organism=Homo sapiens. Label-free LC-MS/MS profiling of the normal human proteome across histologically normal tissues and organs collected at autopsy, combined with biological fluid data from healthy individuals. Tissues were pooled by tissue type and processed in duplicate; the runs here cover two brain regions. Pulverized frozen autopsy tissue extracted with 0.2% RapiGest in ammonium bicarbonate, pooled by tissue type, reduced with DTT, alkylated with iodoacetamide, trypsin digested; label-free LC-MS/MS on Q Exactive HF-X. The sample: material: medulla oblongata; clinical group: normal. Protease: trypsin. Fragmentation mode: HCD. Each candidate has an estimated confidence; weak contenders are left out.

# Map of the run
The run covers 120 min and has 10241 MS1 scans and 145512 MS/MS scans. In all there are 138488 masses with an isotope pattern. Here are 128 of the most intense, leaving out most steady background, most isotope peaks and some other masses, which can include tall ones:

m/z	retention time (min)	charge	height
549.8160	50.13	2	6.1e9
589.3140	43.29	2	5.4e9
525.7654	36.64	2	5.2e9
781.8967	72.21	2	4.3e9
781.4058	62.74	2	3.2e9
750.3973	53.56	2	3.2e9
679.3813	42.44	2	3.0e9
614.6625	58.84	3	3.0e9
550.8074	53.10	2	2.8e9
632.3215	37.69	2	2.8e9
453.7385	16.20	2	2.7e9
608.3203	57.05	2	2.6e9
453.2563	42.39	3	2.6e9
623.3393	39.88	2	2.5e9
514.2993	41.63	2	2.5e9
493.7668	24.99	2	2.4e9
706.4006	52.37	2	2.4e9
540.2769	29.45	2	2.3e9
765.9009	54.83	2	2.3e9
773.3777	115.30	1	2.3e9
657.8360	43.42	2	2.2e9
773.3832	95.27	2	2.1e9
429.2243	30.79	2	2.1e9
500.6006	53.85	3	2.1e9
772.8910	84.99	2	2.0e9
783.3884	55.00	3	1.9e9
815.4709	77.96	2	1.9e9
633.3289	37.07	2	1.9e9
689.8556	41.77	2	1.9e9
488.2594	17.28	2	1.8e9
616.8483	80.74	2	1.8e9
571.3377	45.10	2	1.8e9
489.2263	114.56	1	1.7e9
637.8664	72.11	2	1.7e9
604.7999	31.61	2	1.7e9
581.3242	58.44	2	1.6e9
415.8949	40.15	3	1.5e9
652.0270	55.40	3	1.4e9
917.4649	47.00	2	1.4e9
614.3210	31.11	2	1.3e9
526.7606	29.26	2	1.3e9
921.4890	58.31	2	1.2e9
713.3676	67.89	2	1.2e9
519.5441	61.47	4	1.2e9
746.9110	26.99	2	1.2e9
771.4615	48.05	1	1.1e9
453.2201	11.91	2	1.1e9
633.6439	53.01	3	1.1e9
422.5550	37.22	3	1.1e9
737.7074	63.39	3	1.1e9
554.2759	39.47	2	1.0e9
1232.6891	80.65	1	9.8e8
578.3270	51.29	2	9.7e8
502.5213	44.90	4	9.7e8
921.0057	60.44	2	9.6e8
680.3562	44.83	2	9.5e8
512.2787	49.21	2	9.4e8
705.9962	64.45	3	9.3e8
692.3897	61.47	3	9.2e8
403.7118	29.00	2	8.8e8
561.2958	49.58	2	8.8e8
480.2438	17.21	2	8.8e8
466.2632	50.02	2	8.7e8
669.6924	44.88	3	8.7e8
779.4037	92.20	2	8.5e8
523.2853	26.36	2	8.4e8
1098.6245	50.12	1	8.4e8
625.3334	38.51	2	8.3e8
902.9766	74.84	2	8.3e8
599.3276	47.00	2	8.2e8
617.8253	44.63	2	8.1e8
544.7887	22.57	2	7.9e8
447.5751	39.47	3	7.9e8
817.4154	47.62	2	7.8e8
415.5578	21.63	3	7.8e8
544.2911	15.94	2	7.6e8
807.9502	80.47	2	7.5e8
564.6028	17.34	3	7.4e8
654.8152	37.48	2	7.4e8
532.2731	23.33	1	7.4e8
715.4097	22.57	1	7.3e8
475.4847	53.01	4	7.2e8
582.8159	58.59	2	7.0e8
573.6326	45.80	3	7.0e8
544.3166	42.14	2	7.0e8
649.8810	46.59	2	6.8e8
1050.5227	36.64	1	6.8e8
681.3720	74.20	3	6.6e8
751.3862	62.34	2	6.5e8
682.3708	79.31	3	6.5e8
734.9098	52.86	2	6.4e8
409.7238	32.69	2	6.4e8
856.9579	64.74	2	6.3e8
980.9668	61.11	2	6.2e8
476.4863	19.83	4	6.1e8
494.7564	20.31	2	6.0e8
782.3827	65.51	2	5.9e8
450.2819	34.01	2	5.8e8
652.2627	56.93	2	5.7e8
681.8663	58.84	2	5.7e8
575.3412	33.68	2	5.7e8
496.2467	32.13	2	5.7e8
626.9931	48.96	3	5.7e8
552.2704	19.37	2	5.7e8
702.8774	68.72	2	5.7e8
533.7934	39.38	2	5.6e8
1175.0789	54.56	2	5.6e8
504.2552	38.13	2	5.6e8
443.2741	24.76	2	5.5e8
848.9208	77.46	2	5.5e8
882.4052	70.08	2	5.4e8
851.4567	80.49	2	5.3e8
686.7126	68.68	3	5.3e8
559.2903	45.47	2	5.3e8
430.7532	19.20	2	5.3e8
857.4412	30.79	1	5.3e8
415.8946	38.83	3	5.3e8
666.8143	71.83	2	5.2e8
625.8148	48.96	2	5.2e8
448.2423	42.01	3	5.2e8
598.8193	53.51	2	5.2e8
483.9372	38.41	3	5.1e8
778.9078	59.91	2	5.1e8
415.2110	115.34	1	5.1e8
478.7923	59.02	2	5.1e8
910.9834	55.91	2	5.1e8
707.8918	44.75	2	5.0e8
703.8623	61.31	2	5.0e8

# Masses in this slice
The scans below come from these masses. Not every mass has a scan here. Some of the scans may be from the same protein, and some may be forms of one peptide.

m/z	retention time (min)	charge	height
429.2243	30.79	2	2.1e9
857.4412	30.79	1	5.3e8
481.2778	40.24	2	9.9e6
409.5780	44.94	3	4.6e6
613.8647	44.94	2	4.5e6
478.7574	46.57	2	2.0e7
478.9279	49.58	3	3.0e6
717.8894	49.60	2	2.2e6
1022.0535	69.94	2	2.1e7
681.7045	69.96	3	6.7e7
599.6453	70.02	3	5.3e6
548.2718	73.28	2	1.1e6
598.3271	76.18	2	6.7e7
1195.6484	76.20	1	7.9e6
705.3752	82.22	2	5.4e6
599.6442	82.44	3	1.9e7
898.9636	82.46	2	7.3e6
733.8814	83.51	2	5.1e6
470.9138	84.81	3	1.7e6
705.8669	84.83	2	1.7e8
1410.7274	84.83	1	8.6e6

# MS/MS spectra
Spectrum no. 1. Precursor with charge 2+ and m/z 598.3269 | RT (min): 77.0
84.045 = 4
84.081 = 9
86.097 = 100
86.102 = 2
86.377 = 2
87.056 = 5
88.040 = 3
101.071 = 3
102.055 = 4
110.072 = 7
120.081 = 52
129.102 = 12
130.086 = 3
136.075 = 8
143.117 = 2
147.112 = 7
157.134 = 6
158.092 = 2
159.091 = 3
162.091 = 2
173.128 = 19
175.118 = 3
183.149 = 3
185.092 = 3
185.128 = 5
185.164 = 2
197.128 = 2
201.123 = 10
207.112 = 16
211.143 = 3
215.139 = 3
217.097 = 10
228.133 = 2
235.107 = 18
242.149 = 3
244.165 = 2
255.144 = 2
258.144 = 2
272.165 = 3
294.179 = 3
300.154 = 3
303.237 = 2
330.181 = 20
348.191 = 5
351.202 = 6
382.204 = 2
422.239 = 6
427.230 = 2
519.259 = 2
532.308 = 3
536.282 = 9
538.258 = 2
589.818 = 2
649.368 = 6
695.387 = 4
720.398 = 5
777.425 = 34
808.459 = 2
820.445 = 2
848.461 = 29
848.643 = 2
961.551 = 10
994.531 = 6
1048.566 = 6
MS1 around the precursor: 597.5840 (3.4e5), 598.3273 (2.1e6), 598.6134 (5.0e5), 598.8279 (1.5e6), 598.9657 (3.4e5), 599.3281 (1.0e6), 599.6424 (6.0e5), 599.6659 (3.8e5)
Candidate: FSLAGALNAGFK - 99%
Protein: Glial fibrillary acidic protein (GFAP, P14136)
Ions assigned: {"86.097": "immonium L/I", "120.081": "immonium F", "777.425": "y8", "848.461": "y9", "330.181": "b3-H2O", "173.128": "int SL-CO", "235.107": "b2", "207.112": "a2", "129.102": "y1-H2O", "201.123": "int SL", "961.551": "y10", "217.097": "b2-H2O", "84.081": "immonium K-NH3", "536.282": "y5", "147.112": "y1", "157.134": "int LA-CO", "649.368": "y6", "351.202": "y3", "422.239": "y4", "720.398": "y7", "348.191": "b3", "87.056": "immonium N", "185.128": "int LA", "130.086": "y1-NH3", "242.149": "int LAG", "294.179": "y2", "519.259": "y5-NH3", "228.133": "int LN", "589.818": "precursor-NH3++"}

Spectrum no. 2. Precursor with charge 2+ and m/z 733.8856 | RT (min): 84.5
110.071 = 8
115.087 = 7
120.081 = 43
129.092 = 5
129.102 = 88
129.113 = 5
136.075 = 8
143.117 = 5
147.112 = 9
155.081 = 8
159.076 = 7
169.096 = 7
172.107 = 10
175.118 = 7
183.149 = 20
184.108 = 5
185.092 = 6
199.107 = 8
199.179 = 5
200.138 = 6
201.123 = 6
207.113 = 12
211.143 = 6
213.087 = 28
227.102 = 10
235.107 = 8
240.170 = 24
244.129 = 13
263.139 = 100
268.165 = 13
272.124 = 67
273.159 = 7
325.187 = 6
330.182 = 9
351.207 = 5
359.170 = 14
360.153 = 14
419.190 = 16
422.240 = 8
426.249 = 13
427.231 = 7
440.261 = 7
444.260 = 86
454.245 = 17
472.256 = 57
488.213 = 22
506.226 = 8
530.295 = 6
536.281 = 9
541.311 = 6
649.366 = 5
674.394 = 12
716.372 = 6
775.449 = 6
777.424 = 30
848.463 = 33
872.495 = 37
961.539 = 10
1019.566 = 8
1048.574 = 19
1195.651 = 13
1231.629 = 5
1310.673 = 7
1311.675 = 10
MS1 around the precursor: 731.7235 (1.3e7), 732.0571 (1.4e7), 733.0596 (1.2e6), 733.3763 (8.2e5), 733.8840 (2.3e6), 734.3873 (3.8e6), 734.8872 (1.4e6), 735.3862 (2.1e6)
Compared with scan 1, the neutral mass is about 271.12 Da heavier. Shared peaks include that scan's y1, y3, y4, y5, y6, y8, y9 and y10. Moved by the same mass: scan 1's b2 to 506.226 (b4 here).
Candidate: (cam)-VDFSLAGALNAGFK - 85%; or something unlisted - 15%
Protein: Glial fibrillary acidic protein (GFAP, P14136)
Ions assigned: {"129.102": "a1", "272.124": "b2", "120.081": "immonium F", "848.463": "y9", "777.424": "y8", "488.213": "b4-H2O", "1048.574": "y11", "419.190": "b3", "1195.651": "y12", "244.129": "a2", "961.539": "y10", "1311.675": "y13 iso1", "147.112": "y1", "536.281": "y5", "422.240": "y4", "506.226": "b4", "1310.673": "y13", "351.207": "y3", "649.366": "y6"}

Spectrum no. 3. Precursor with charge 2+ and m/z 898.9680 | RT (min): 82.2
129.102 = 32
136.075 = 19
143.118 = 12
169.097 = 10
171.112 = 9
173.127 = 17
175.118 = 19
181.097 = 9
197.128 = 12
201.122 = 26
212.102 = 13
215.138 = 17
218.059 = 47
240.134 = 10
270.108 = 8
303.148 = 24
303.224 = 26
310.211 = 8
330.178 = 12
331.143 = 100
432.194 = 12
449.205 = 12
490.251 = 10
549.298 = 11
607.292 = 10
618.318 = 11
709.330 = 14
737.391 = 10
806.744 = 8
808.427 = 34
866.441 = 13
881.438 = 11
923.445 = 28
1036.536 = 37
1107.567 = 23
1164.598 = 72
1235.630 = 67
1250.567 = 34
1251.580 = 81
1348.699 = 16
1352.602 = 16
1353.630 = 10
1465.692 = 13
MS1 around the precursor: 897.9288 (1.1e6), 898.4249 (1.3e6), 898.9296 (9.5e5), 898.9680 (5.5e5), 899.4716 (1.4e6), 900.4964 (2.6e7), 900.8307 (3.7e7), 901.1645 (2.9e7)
Candidate: VDFSLAGALN(deam)AGFKETR - 99%
Protein: Glial fibrillary acidic protein (GFAP, P14136)
Ions assigned: {"1164.598": "y11", "1235.630": "y12", "1036.536": "y9", "808.427": "y7", "923.445": "y8", "1107.567": "y10", "175.118": "y1", "1348.699": "y13", "449.205": "b4", "618.318": "y12++", "737.391": "y6"}

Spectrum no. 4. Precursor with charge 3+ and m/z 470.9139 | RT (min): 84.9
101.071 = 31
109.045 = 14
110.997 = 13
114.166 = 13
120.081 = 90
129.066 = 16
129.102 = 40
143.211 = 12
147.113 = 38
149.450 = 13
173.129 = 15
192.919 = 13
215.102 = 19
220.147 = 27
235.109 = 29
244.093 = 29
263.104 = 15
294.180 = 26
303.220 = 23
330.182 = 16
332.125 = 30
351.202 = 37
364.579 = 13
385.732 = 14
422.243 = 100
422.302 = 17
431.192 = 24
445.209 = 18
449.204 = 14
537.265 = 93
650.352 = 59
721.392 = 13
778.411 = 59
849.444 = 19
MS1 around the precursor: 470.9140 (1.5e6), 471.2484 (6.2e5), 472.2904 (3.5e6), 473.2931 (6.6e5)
Compared with scan 2, this peptide measures about 56.04 Da lighter. The peaks in common include scan 2's y1, y3 and y4. Moved by the same mass: scan 2's y8 to 721.392 (y7 here).
Candidate: VDFSLAGALN(deam)AGFK - 99%
Protein: Glial fibrillary acidic protein (GFAP, P14136)
Ions assigned: {"422.243": "y4", "537.265": "y5", "120.081": "immonium F", "650.352": "y6", "778.411": "y8", "129.102": "y1-H2O", "147.113": "y1", "351.202": "y3", "101.071": "int AG-CO", "235.109": "int FS", "244.093": "int N(deam)AG", "294.180": "y2", "431.192": "b4-H2O", "849.444": "y9", "215.102": "b2", "129.066": "int AG", "263.104": "int DF", "449.204": "b4", "721.392": "y7"}

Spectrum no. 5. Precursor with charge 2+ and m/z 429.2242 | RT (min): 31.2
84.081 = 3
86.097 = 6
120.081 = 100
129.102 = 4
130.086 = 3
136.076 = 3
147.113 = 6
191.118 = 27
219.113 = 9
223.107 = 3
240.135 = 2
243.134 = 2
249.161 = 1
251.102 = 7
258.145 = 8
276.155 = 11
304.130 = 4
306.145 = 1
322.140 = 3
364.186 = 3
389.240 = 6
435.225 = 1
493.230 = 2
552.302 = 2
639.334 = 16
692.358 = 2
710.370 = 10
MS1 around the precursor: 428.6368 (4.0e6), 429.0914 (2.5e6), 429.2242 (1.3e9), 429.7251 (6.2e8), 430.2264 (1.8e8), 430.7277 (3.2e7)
Candidate: FASYIEK - 99%
Protein: Glial fibrillary acidic protein (GFAP, P14136)
Ions assigned: {"120.081": "immonium F", "191.118": "a2", "639.334": "y5", "276.155": "y2", "710.370": "y6", "219.113": "b2", "258.145": "y2-H2O", "251.102": "int SY", "389.240": "y3", "147.113": "y1", "86.097": "immonium L/I", "304.130": "int ASY-H2O", "129.102": "y1-H2O", "223.107": "int SY-CO", "136.076": "immonium Y", "322.140": "int ASY", "364.186": "int SYI", "84.081": "immonium K-NH3", "130.086": "y1-NH3", "552.302": "y4", "243.134": "int IE", "692.358": "y6-H2O", "493.230": "int SYIE", "435.225": "int ASYI", "306.145": "b3"}

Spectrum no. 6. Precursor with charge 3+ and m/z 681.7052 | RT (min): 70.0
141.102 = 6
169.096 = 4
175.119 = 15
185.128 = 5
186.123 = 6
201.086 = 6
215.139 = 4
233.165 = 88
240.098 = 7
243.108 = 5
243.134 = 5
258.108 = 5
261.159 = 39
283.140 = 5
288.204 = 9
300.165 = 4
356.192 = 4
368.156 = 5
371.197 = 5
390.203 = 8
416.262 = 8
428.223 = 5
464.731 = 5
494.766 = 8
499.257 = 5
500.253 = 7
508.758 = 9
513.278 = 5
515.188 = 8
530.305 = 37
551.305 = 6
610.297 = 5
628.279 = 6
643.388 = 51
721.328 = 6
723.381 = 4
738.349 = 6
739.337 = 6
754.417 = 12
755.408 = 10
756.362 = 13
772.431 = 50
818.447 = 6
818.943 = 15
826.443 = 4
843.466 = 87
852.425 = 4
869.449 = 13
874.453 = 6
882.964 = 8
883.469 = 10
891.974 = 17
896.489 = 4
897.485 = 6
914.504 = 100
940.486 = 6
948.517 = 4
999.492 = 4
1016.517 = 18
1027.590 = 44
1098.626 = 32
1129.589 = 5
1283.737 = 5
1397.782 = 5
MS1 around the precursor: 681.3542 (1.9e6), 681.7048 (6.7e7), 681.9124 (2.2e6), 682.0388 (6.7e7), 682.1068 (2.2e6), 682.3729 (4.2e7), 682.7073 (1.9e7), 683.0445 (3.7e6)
Candidate: FLEQQNK(cam)ALAAELNQLR - 90%
Protein: Glial fibrillary acidic protein (GFAP, P14136)
Ions assigned: {"914.504": "y8", "233.165": "a2", "843.466": "y7", "643.388": "y5", "772.431": "y6", "1027.590": "y9", "261.159": "b2", "530.305": "y4", "1098.626": "y10", "1016.517": "b8", "891.974": "y15++", "818.943": "y14-NH3++", "175.119": "y1", "869.449": "b15-H2O++", "754.417": "y6-H2O", "883.469": "y15-NH3++", "755.408": "y6-NH3", "508.758": "b8++", "288.204": "y2", "390.203": "b3", "882.964": "y15-H2O++", "416.262": "y3", "500.253": "b4-H2O", "240.098": "int EQ-H2O", "201.086": "int AE", "897.485": "y8-NH3", "818.447": "y14-H2O++", "243.134": "int LE", "258.108": "int EQ", "513.278": "y4-NH3", "1283.737": "y11", "1397.782": "y12", "243.108": "int QN", "185.128": "int AL", "428.223": "int QNK(cam)", "1129.589": "b9", "464.731": "b7-NH3++", "300.165": "int NK(cam)", "356.192": "int LNQ", "948.517": "y16++", "999.492": "b8-NH3", "896.489": "y8-H2O", "826.443": "y7-NH3", "215.139": "int LE-CO"}

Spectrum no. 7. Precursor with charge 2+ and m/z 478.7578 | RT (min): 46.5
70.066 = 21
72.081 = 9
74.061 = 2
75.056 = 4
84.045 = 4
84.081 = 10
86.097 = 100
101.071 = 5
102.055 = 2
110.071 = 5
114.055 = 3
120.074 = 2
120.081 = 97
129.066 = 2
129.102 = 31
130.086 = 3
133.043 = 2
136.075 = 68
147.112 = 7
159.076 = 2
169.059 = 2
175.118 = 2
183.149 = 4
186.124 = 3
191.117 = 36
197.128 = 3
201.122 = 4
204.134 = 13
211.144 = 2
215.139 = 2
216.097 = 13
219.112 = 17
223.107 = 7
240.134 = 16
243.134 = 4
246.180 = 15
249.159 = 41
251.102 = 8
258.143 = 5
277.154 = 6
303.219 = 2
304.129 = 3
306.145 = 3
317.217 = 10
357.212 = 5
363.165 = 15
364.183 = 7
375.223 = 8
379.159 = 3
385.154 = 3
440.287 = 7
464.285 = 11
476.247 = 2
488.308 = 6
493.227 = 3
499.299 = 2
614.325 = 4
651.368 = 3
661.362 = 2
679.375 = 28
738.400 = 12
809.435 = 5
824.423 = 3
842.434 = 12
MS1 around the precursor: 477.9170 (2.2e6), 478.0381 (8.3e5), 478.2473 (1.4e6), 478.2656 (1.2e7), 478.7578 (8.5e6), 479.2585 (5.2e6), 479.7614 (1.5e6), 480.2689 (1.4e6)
Relative to scan 5, this peptide measures about 99.07 Da heavier. Shared peaks include scan 5's b2 and b3. Shifted by that mass: that scan's y1 to 246.180 (y2 here), y2 to 375.223 (y3 here), y3 to 488.308 (y4 here), y4 to 651.368 (y5 here), y5 to 738.400 (y6 here).
Candidate: FASYIEKV - 90%
Protein: Glial fibrillary acidic protein (GFAP, P14136)
Ions assigned: {"86.097": "immonium L/I", "120.081": "immonium F", "136.075": "immonium Y", "249.159": "int YI-CO", "191.117": "a2", "219.112": "b2", "240.134": "int EK-H2O", "246.180": "y2", "738.400": "y6", "84.081": "immonium K-NH3", "72.081": "immonium V", "251.102": "int SY", "375.223": "y3", "223.107": "int SY-CO", "364.183": "int SYI", "277.154": "int YI", "488.308": "y4", "258.143": "int EK", "809.435": "y7", "357.212": "y3-H2O", "84.045": "immonium E-H2O", "243.134": "int IE", "306.145": "b3", "493.227": "int SYIE", "651.368": "y5", "215.139": "int IE-CO", "159.076": "int AS", "102.055": "immonium E"}

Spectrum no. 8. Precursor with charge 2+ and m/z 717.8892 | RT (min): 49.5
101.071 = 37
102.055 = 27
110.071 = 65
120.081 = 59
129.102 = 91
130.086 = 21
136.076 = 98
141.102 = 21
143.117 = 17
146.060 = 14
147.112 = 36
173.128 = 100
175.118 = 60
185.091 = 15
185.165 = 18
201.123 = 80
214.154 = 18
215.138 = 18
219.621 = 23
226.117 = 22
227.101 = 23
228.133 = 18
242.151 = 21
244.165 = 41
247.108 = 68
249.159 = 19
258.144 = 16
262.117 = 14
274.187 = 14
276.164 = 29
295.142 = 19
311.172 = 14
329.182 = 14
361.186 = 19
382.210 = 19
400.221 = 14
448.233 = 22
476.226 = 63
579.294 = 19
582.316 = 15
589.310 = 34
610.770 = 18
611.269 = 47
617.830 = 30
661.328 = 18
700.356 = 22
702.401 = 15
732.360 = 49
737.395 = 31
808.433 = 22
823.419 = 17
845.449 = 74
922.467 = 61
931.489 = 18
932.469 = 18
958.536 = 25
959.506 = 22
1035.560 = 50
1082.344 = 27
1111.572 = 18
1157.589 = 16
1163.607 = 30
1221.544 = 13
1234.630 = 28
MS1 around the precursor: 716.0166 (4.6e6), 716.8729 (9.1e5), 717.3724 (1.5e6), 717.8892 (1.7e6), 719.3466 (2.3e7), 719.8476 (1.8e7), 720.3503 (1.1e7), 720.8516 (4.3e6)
Relative to scan 3, this peptide measures about 362.16 Da lighter. Shared peaks include that scan's y1, y6 and y7.
Candidate: SLAGALNAGFKETR - 99%
Protein: Glial fibrillary acidic protein (GFAP, P14136)
Ions assigned: {"173.128": "a2", "201.123": "b2", "922.467": "y8", "175.118": "y1", "120.081": "immonium F", "1035.560": "y9", "244.165": "a3", "737.395": "y6", "1163.607": "y11", "617.830": "y12++", "276.164": "y2", "1234.630": "y12", "102.055": "immonium E", "808.433": "y7", "242.151": "int LAG", "382.210": "b5-H2O", "582.316": "y11++", "311.172": "b4-H2O", "329.182": "b4", "400.221": "b5"}

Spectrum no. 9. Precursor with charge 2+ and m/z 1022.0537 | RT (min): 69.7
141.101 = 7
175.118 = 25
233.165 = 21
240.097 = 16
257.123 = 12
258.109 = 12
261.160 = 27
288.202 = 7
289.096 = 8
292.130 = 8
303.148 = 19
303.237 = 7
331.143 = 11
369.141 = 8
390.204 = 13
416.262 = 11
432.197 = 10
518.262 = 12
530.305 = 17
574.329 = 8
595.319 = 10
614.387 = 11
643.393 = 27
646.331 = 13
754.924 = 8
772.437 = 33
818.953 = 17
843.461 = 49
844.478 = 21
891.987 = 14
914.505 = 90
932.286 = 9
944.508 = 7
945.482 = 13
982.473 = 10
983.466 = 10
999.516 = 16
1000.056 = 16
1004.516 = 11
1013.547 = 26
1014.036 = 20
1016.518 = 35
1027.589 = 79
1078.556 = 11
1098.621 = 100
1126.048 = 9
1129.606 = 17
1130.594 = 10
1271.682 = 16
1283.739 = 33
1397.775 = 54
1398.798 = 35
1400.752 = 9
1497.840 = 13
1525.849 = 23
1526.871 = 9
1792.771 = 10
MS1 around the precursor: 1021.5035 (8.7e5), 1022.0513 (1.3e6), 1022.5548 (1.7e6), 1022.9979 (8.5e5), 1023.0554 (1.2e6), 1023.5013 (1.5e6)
The same neutral mass as scan 6, at another charge and at about the same time. Shared peaks include scan 6's y6, y7, y8, y9, y10, y11, y12 and y15++.
Candidate: FLEQQNK(cam)ALAAELNQLR - 90%
Protein: Glial fibrillary acidic protein (GFAP, P14136)
Ions assigned: {"1098.621": "y10", "914.505": "y8", "1027.589": "y9", "1397.775": "y12", "843.461": "y7", "1016.518": "b8", "1283.739": "y11", "772.437": "y6", "261.160": "b2", "643.393": "y5", "1013.547": "precursor-NH3++", "175.118": "y1", "1525.849": "y13", "233.165": "a2", "530.305": "y4", "1129.606": "b9", "818.953": "y14-NH3++", "1271.682": "b11", "240.097": "int EQ-H2O", "891.987": "y15++", "945.482": "b7", "646.331": "b5", "390.204": "b3", "258.109": "int EQ", "257.123": "int QQ", "518.262": "b4", "416.262": "y3", "754.924": "y13-NH3++", "288.202": "y2"}

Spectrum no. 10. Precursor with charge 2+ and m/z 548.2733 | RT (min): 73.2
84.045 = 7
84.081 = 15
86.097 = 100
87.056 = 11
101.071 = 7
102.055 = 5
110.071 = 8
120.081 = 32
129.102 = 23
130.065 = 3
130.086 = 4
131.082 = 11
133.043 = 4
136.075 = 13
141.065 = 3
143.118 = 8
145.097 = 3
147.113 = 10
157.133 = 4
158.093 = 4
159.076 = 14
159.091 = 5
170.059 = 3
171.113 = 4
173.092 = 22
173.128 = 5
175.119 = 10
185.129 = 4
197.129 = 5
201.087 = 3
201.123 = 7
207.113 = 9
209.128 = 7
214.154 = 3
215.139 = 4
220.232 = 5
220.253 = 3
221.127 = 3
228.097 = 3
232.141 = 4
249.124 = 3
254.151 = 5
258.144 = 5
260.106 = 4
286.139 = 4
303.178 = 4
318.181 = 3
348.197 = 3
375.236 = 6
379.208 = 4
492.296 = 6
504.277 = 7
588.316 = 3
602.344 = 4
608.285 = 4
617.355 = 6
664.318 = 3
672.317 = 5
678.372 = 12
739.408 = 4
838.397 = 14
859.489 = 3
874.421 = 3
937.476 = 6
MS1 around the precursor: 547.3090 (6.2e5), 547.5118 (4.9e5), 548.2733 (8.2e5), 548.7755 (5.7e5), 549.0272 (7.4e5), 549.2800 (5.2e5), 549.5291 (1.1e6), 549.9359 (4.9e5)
Candidate: SAVC(cam)WLFGR - 99%
Protein: Sialate O-acetylesterase (SIAE, Q9HAT2)
Ions assigned: {"86.097": "immonium L/I", "120.081": "immonium F", "159.076": "b2", "838.397": "y6", "678.372": "y5", "131.082": "a2", "175.119": "y1", "143.118": "int AV-CO", "492.296": "y4", "937.476": "y7", "258.144": "b3", "159.091": "immonium W", "133.043": "immonium C(cam)", "171.113": "int AV", "379.208": "y3", "260.106": "int VC(cam)", "158.093": "y1-NH3", "232.141": "y2", "141.065": "b2-H2O", "318.181": "int LFG"}

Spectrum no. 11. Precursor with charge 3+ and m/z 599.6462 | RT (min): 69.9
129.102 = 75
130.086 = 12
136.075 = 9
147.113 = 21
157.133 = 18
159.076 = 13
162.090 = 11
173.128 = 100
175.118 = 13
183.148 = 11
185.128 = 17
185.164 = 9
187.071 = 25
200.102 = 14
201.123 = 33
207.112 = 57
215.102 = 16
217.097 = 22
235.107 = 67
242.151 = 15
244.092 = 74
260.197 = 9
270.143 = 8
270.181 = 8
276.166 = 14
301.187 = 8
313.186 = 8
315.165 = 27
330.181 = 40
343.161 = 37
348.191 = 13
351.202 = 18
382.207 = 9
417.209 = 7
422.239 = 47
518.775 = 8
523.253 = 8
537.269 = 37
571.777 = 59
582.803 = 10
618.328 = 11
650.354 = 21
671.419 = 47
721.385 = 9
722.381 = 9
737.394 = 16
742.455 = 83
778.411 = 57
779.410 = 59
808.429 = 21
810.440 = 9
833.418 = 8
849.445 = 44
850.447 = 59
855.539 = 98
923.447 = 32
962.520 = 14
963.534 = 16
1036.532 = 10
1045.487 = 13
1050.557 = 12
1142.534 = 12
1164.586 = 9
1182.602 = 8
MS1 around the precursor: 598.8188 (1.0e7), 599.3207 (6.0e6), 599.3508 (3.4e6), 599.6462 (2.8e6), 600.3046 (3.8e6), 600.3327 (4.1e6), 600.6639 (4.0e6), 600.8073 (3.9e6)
The same neutral mass as scan 3, in a different charge state, but 12 min earlier. Recurring here: scan 3's y1, y6, y7, y8, y9, y11 and y12++.
Candidate: VDFSLAGALN(deam)AGFKETR - 90%
Protein: Glial fibrillary acidic protein (GFAP, P14136)
Ions assigned: {"923.447": "y8", "808.429": "y7", "215.102": "b2", "737.394": "y6", "276.166": "y2", "175.118": "y1", "618.328": "y12++", "1036.532": "y9", "582.803": "y11++", "1164.586": "y11", "518.775": "y9++"}

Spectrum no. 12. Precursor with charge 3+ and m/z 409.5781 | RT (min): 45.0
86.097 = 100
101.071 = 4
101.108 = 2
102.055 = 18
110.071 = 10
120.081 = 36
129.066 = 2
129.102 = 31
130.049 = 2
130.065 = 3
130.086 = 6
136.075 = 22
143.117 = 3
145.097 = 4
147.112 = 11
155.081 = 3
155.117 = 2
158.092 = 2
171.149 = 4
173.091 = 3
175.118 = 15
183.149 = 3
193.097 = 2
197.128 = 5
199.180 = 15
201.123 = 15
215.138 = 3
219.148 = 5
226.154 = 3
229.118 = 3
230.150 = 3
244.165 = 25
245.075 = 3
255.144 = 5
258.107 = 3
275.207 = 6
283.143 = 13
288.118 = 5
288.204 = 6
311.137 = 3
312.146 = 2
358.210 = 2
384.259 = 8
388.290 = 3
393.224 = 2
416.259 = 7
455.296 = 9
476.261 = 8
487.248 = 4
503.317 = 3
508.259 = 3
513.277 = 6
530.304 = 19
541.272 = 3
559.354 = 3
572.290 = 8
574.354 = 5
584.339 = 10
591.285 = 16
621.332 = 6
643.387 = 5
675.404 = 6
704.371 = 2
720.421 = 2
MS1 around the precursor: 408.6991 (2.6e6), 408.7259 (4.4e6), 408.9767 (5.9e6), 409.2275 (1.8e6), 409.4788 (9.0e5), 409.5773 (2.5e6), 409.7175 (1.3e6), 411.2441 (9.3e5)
Compared with scan 9, the neutral mass is about 816.38 Da lighter. Recurring here: scan 9's y1, y2, y3, y4 and y5. Shifted by that mass: that scan's b11 to 455.296 (b5 here).
Candidate: KALAAELNQLR - 99%
Protein: Glial fibrillary acidic protein (GFAP, P14136)
Ions assigned: {"86.097": "immonium L/I", "530.304": "y4", "102.055": "immonium E", "175.118": "y1", "584.339": "b6", "455.296": "b5", "384.259": "b4", "416.259": "y3", "288.204": "y2", "513.277": "y4-NH3", "219.148": "b5-H2O++", "643.387": "y5", "101.071": "immonium Q", "158.092": "y1-NH3", "101.108": "a1"}

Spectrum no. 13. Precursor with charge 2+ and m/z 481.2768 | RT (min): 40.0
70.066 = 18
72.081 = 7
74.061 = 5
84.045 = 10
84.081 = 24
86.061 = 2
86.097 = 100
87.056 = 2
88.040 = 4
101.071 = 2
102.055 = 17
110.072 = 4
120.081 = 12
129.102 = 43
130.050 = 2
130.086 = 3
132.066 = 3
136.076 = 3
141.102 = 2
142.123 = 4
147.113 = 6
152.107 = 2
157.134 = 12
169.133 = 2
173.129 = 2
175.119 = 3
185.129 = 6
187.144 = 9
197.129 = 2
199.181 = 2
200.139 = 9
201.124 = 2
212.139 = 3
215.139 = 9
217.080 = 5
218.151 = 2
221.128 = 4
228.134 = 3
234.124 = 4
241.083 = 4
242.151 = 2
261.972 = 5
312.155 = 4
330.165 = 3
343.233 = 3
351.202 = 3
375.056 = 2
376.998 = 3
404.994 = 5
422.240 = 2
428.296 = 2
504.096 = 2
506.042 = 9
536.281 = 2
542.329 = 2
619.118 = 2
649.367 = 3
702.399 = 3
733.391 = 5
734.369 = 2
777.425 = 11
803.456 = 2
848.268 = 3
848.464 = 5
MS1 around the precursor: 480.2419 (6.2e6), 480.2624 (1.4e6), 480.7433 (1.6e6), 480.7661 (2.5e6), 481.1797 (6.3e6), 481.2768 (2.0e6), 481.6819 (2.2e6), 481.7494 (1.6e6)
Against scan 1, this peptide measures about 234.10 Da lighter. The peaks in common include that scan's y1, y3, y4, y5, y6, y8 and y9.
Candidate: LAGALNAGFK - 98%
Protein: Glial fibrillary acidic protein (GFAP, P14136)
Ions assigned: {"86.097": "immonium L/I", "129.102": "y1-H2O", "84.081": "immonium K-NH3", "157.134": "a2", "120.081": "immonium F", "777.425": "y8", "147.113": "y1", "185.129": "b2", "848.464": "y9", "130.086": "y1-NH3", "649.367": "y6", "351.202": "y3", "536.281": "y5", "87.056": "immonium N", "242.151": "b3", "422.240": "y4"}

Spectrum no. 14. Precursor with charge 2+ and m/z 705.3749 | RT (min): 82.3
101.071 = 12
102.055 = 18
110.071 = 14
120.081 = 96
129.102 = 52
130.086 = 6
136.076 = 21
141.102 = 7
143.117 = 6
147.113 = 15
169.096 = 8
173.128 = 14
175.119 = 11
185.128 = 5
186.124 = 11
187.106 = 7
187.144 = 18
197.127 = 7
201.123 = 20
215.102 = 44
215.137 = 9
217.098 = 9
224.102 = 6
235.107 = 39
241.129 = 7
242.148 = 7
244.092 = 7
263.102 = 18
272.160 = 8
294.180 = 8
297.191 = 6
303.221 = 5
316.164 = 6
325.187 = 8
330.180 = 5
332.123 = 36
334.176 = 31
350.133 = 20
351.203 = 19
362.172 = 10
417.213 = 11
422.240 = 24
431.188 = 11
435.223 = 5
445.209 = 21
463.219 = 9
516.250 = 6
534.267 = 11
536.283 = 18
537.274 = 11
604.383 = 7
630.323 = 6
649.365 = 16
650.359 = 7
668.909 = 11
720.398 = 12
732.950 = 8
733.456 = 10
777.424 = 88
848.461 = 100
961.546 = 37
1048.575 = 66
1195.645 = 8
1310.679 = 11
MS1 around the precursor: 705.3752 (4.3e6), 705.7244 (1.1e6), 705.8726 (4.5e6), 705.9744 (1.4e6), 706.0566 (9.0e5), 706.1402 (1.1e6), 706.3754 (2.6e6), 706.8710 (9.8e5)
Relative to scan 2, this peptide measures about 57.02 Da lighter. Recurring here: scan 2's y5, y6, y8, y9, y10, y11, y12 and y13. Shifted by that mass: that scan's b2 to 215.102, b3 to 362.172.
Candidate: VDFSLAGALNAGFK - 99%
Protein: Glial fibrillary acidic protein (GFAP, P14136)
Ions assigned: {"848.461": "y9", "120.081": "immonium F", "777.424": "y8", "1048.575": "y11", "129.102": "y1-H2O", "215.102": "b2", "235.107": "int FS", "961.546": "y10", "332.123": "int DFS-H2O", "334.176": "a3", "422.240": "y4", "350.133": "int DFS", "201.123": "int SL", "351.203": "y3", "263.102": "int DF", "536.283": "y5", "649.365": "y6", "147.113": "y1", "173.128": "int SL-CO", "720.398": "y7", "1310.679": "y13", "431.188": "b4-H2O", "362.172": "b3", "217.098": "int FS-H2O", "463.219": "int DFSL", "294.180": "y2", "1195.645": "y12", "272.160": "int SLA", "242.148": "int LAG", "187.106": "a2", "130.086": "y1-NH3", "185.128": "int LA"}

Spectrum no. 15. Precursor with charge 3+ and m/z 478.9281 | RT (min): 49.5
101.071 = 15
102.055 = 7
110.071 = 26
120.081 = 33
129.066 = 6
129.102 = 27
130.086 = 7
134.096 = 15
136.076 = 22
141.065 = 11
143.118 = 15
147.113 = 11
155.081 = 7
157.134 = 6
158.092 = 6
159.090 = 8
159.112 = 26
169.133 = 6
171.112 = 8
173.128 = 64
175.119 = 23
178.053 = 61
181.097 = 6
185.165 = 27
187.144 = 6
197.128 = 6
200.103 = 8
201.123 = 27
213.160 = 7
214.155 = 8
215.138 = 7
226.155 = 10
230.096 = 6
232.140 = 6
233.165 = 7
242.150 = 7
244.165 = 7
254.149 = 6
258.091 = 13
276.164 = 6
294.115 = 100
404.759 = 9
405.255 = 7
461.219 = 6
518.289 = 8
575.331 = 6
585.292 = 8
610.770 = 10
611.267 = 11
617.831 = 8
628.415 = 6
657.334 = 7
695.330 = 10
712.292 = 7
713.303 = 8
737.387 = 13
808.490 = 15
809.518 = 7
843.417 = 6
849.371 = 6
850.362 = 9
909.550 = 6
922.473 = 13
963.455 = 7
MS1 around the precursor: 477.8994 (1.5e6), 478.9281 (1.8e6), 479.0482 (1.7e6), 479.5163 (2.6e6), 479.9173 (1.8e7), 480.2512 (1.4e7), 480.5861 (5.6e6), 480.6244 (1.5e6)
Same neutral mass as scan 8, at another charge and at about the same time. The peaks in common include scan 8's b2, y1, y2, y6, y8 and y12++.
Candidate: SLAGALNAGFKETR - 85%; or something unlisted - 15%
Protein: Glial fibrillary acidic protein (GFAP, P14136)
Ions assigned: {"173.128": "a2", "120.081": "immonium F", "201.123": "b2", "175.119": "y1", "922.473": "y8", "737.387": "y6", "617.831": "y12++", "518.289": "y9++", "200.103": "int AGA", "242.150": "int LAG", "244.165": "a3", "102.055": "immonium E", "276.164": "y2", "254.149": "b3-H2O", "158.092": "y1-NH3"}

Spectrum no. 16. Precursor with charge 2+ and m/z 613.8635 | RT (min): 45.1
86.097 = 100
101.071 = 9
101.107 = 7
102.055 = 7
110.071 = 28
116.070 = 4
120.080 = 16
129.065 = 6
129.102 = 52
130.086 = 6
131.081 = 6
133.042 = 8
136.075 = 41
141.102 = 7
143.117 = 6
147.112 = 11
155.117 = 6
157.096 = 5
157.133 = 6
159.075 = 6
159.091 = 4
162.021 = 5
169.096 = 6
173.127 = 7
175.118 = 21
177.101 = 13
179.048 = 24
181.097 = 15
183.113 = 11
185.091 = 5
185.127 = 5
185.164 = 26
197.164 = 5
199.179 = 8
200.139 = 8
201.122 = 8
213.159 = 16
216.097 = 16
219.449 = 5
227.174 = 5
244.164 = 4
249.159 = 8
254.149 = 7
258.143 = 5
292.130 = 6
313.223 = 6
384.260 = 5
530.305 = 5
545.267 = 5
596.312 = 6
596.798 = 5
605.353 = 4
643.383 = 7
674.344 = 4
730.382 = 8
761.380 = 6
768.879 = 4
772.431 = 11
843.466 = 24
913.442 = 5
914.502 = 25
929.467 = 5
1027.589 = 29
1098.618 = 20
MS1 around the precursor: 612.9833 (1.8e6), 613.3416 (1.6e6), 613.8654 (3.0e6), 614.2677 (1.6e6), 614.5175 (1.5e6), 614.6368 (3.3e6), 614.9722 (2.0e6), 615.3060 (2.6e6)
The same neutral mass as scan 12, at another charge and at about the same time. Shared peaks include that scan's b4, y1, y4 and y5.
Candidate: KALAAELNQLR - 99%
Protein: Glial fibrillary acidic protein (GFAP, P14136)
Ions assigned: {"86.097": "immonium L/I", "1027.589": "y9", "914.502": "y8", "843.466": "y7", "175.118": "y1", "1098.618": "y10", "183.113": "b2-NH3", "772.431": "y6", "101.071": "immonium Q", "200.139": "b2", "101.107": "a1", "102.055": "immonium E", "643.383": "y5", "313.223": "b3", "384.260": "b4", "530.305": "y4", "605.353": "precursor-NH3++"}

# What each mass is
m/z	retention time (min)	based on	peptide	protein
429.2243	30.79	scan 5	FASYIEK	GFAP
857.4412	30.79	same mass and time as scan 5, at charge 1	FASYIEK	GFAP
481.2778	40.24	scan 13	LAGALNAGFK	GFAP
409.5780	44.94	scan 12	KALAAELNQLR	GFAP
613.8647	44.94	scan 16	KALAAELNQLR	GFAP
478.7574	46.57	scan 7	FASYIEKV	GFAP
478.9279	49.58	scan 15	SLAGALNAGFKETR	GFAP
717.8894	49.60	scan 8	SLAGALNAGFKETR	GFAP
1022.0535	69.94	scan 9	FLEQQNK(cam)ALAAELNQLR	GFAP
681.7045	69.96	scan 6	FLEQQNK(cam)ALAAELNQLR	GFAP
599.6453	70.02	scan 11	VDFSLAGALN(deam)AGFKETR	GFAP
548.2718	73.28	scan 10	SAVC(cam)WLFGR	SIAE
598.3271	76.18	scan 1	FSLAGALNAGFK	GFAP
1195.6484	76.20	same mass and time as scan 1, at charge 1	FSLAGALNAGFK	GFAP
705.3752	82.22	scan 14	VDFSLAGALNAGFK	GFAP
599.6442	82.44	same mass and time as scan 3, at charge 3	VDFSLAGALN(deam)AGFKETR	GFAP
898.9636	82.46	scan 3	VDFSLAGALN(deam)AGFKETR	GFAP
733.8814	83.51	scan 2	(cam)-VDFSLAGALNAGFK	GFAP
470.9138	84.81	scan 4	VDFSLAGALN(deam)AGFK	GFAP
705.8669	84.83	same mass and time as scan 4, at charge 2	VDFSLAGALN(deam)AGFK	GFAP
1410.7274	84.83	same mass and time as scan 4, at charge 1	VDFSLAGALN(deam)AGFK	GFAP

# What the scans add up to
- Scans 1, 2, 3, 4, 5, 6, 7, 8, 9, 11, 12, 13, 14, 15 and 16: 9 peptides of Glial fibrillary acidic protein (GFAP, P14136). These scans cover residues 50-66, 80-87 and 89-105 of its 432 residues.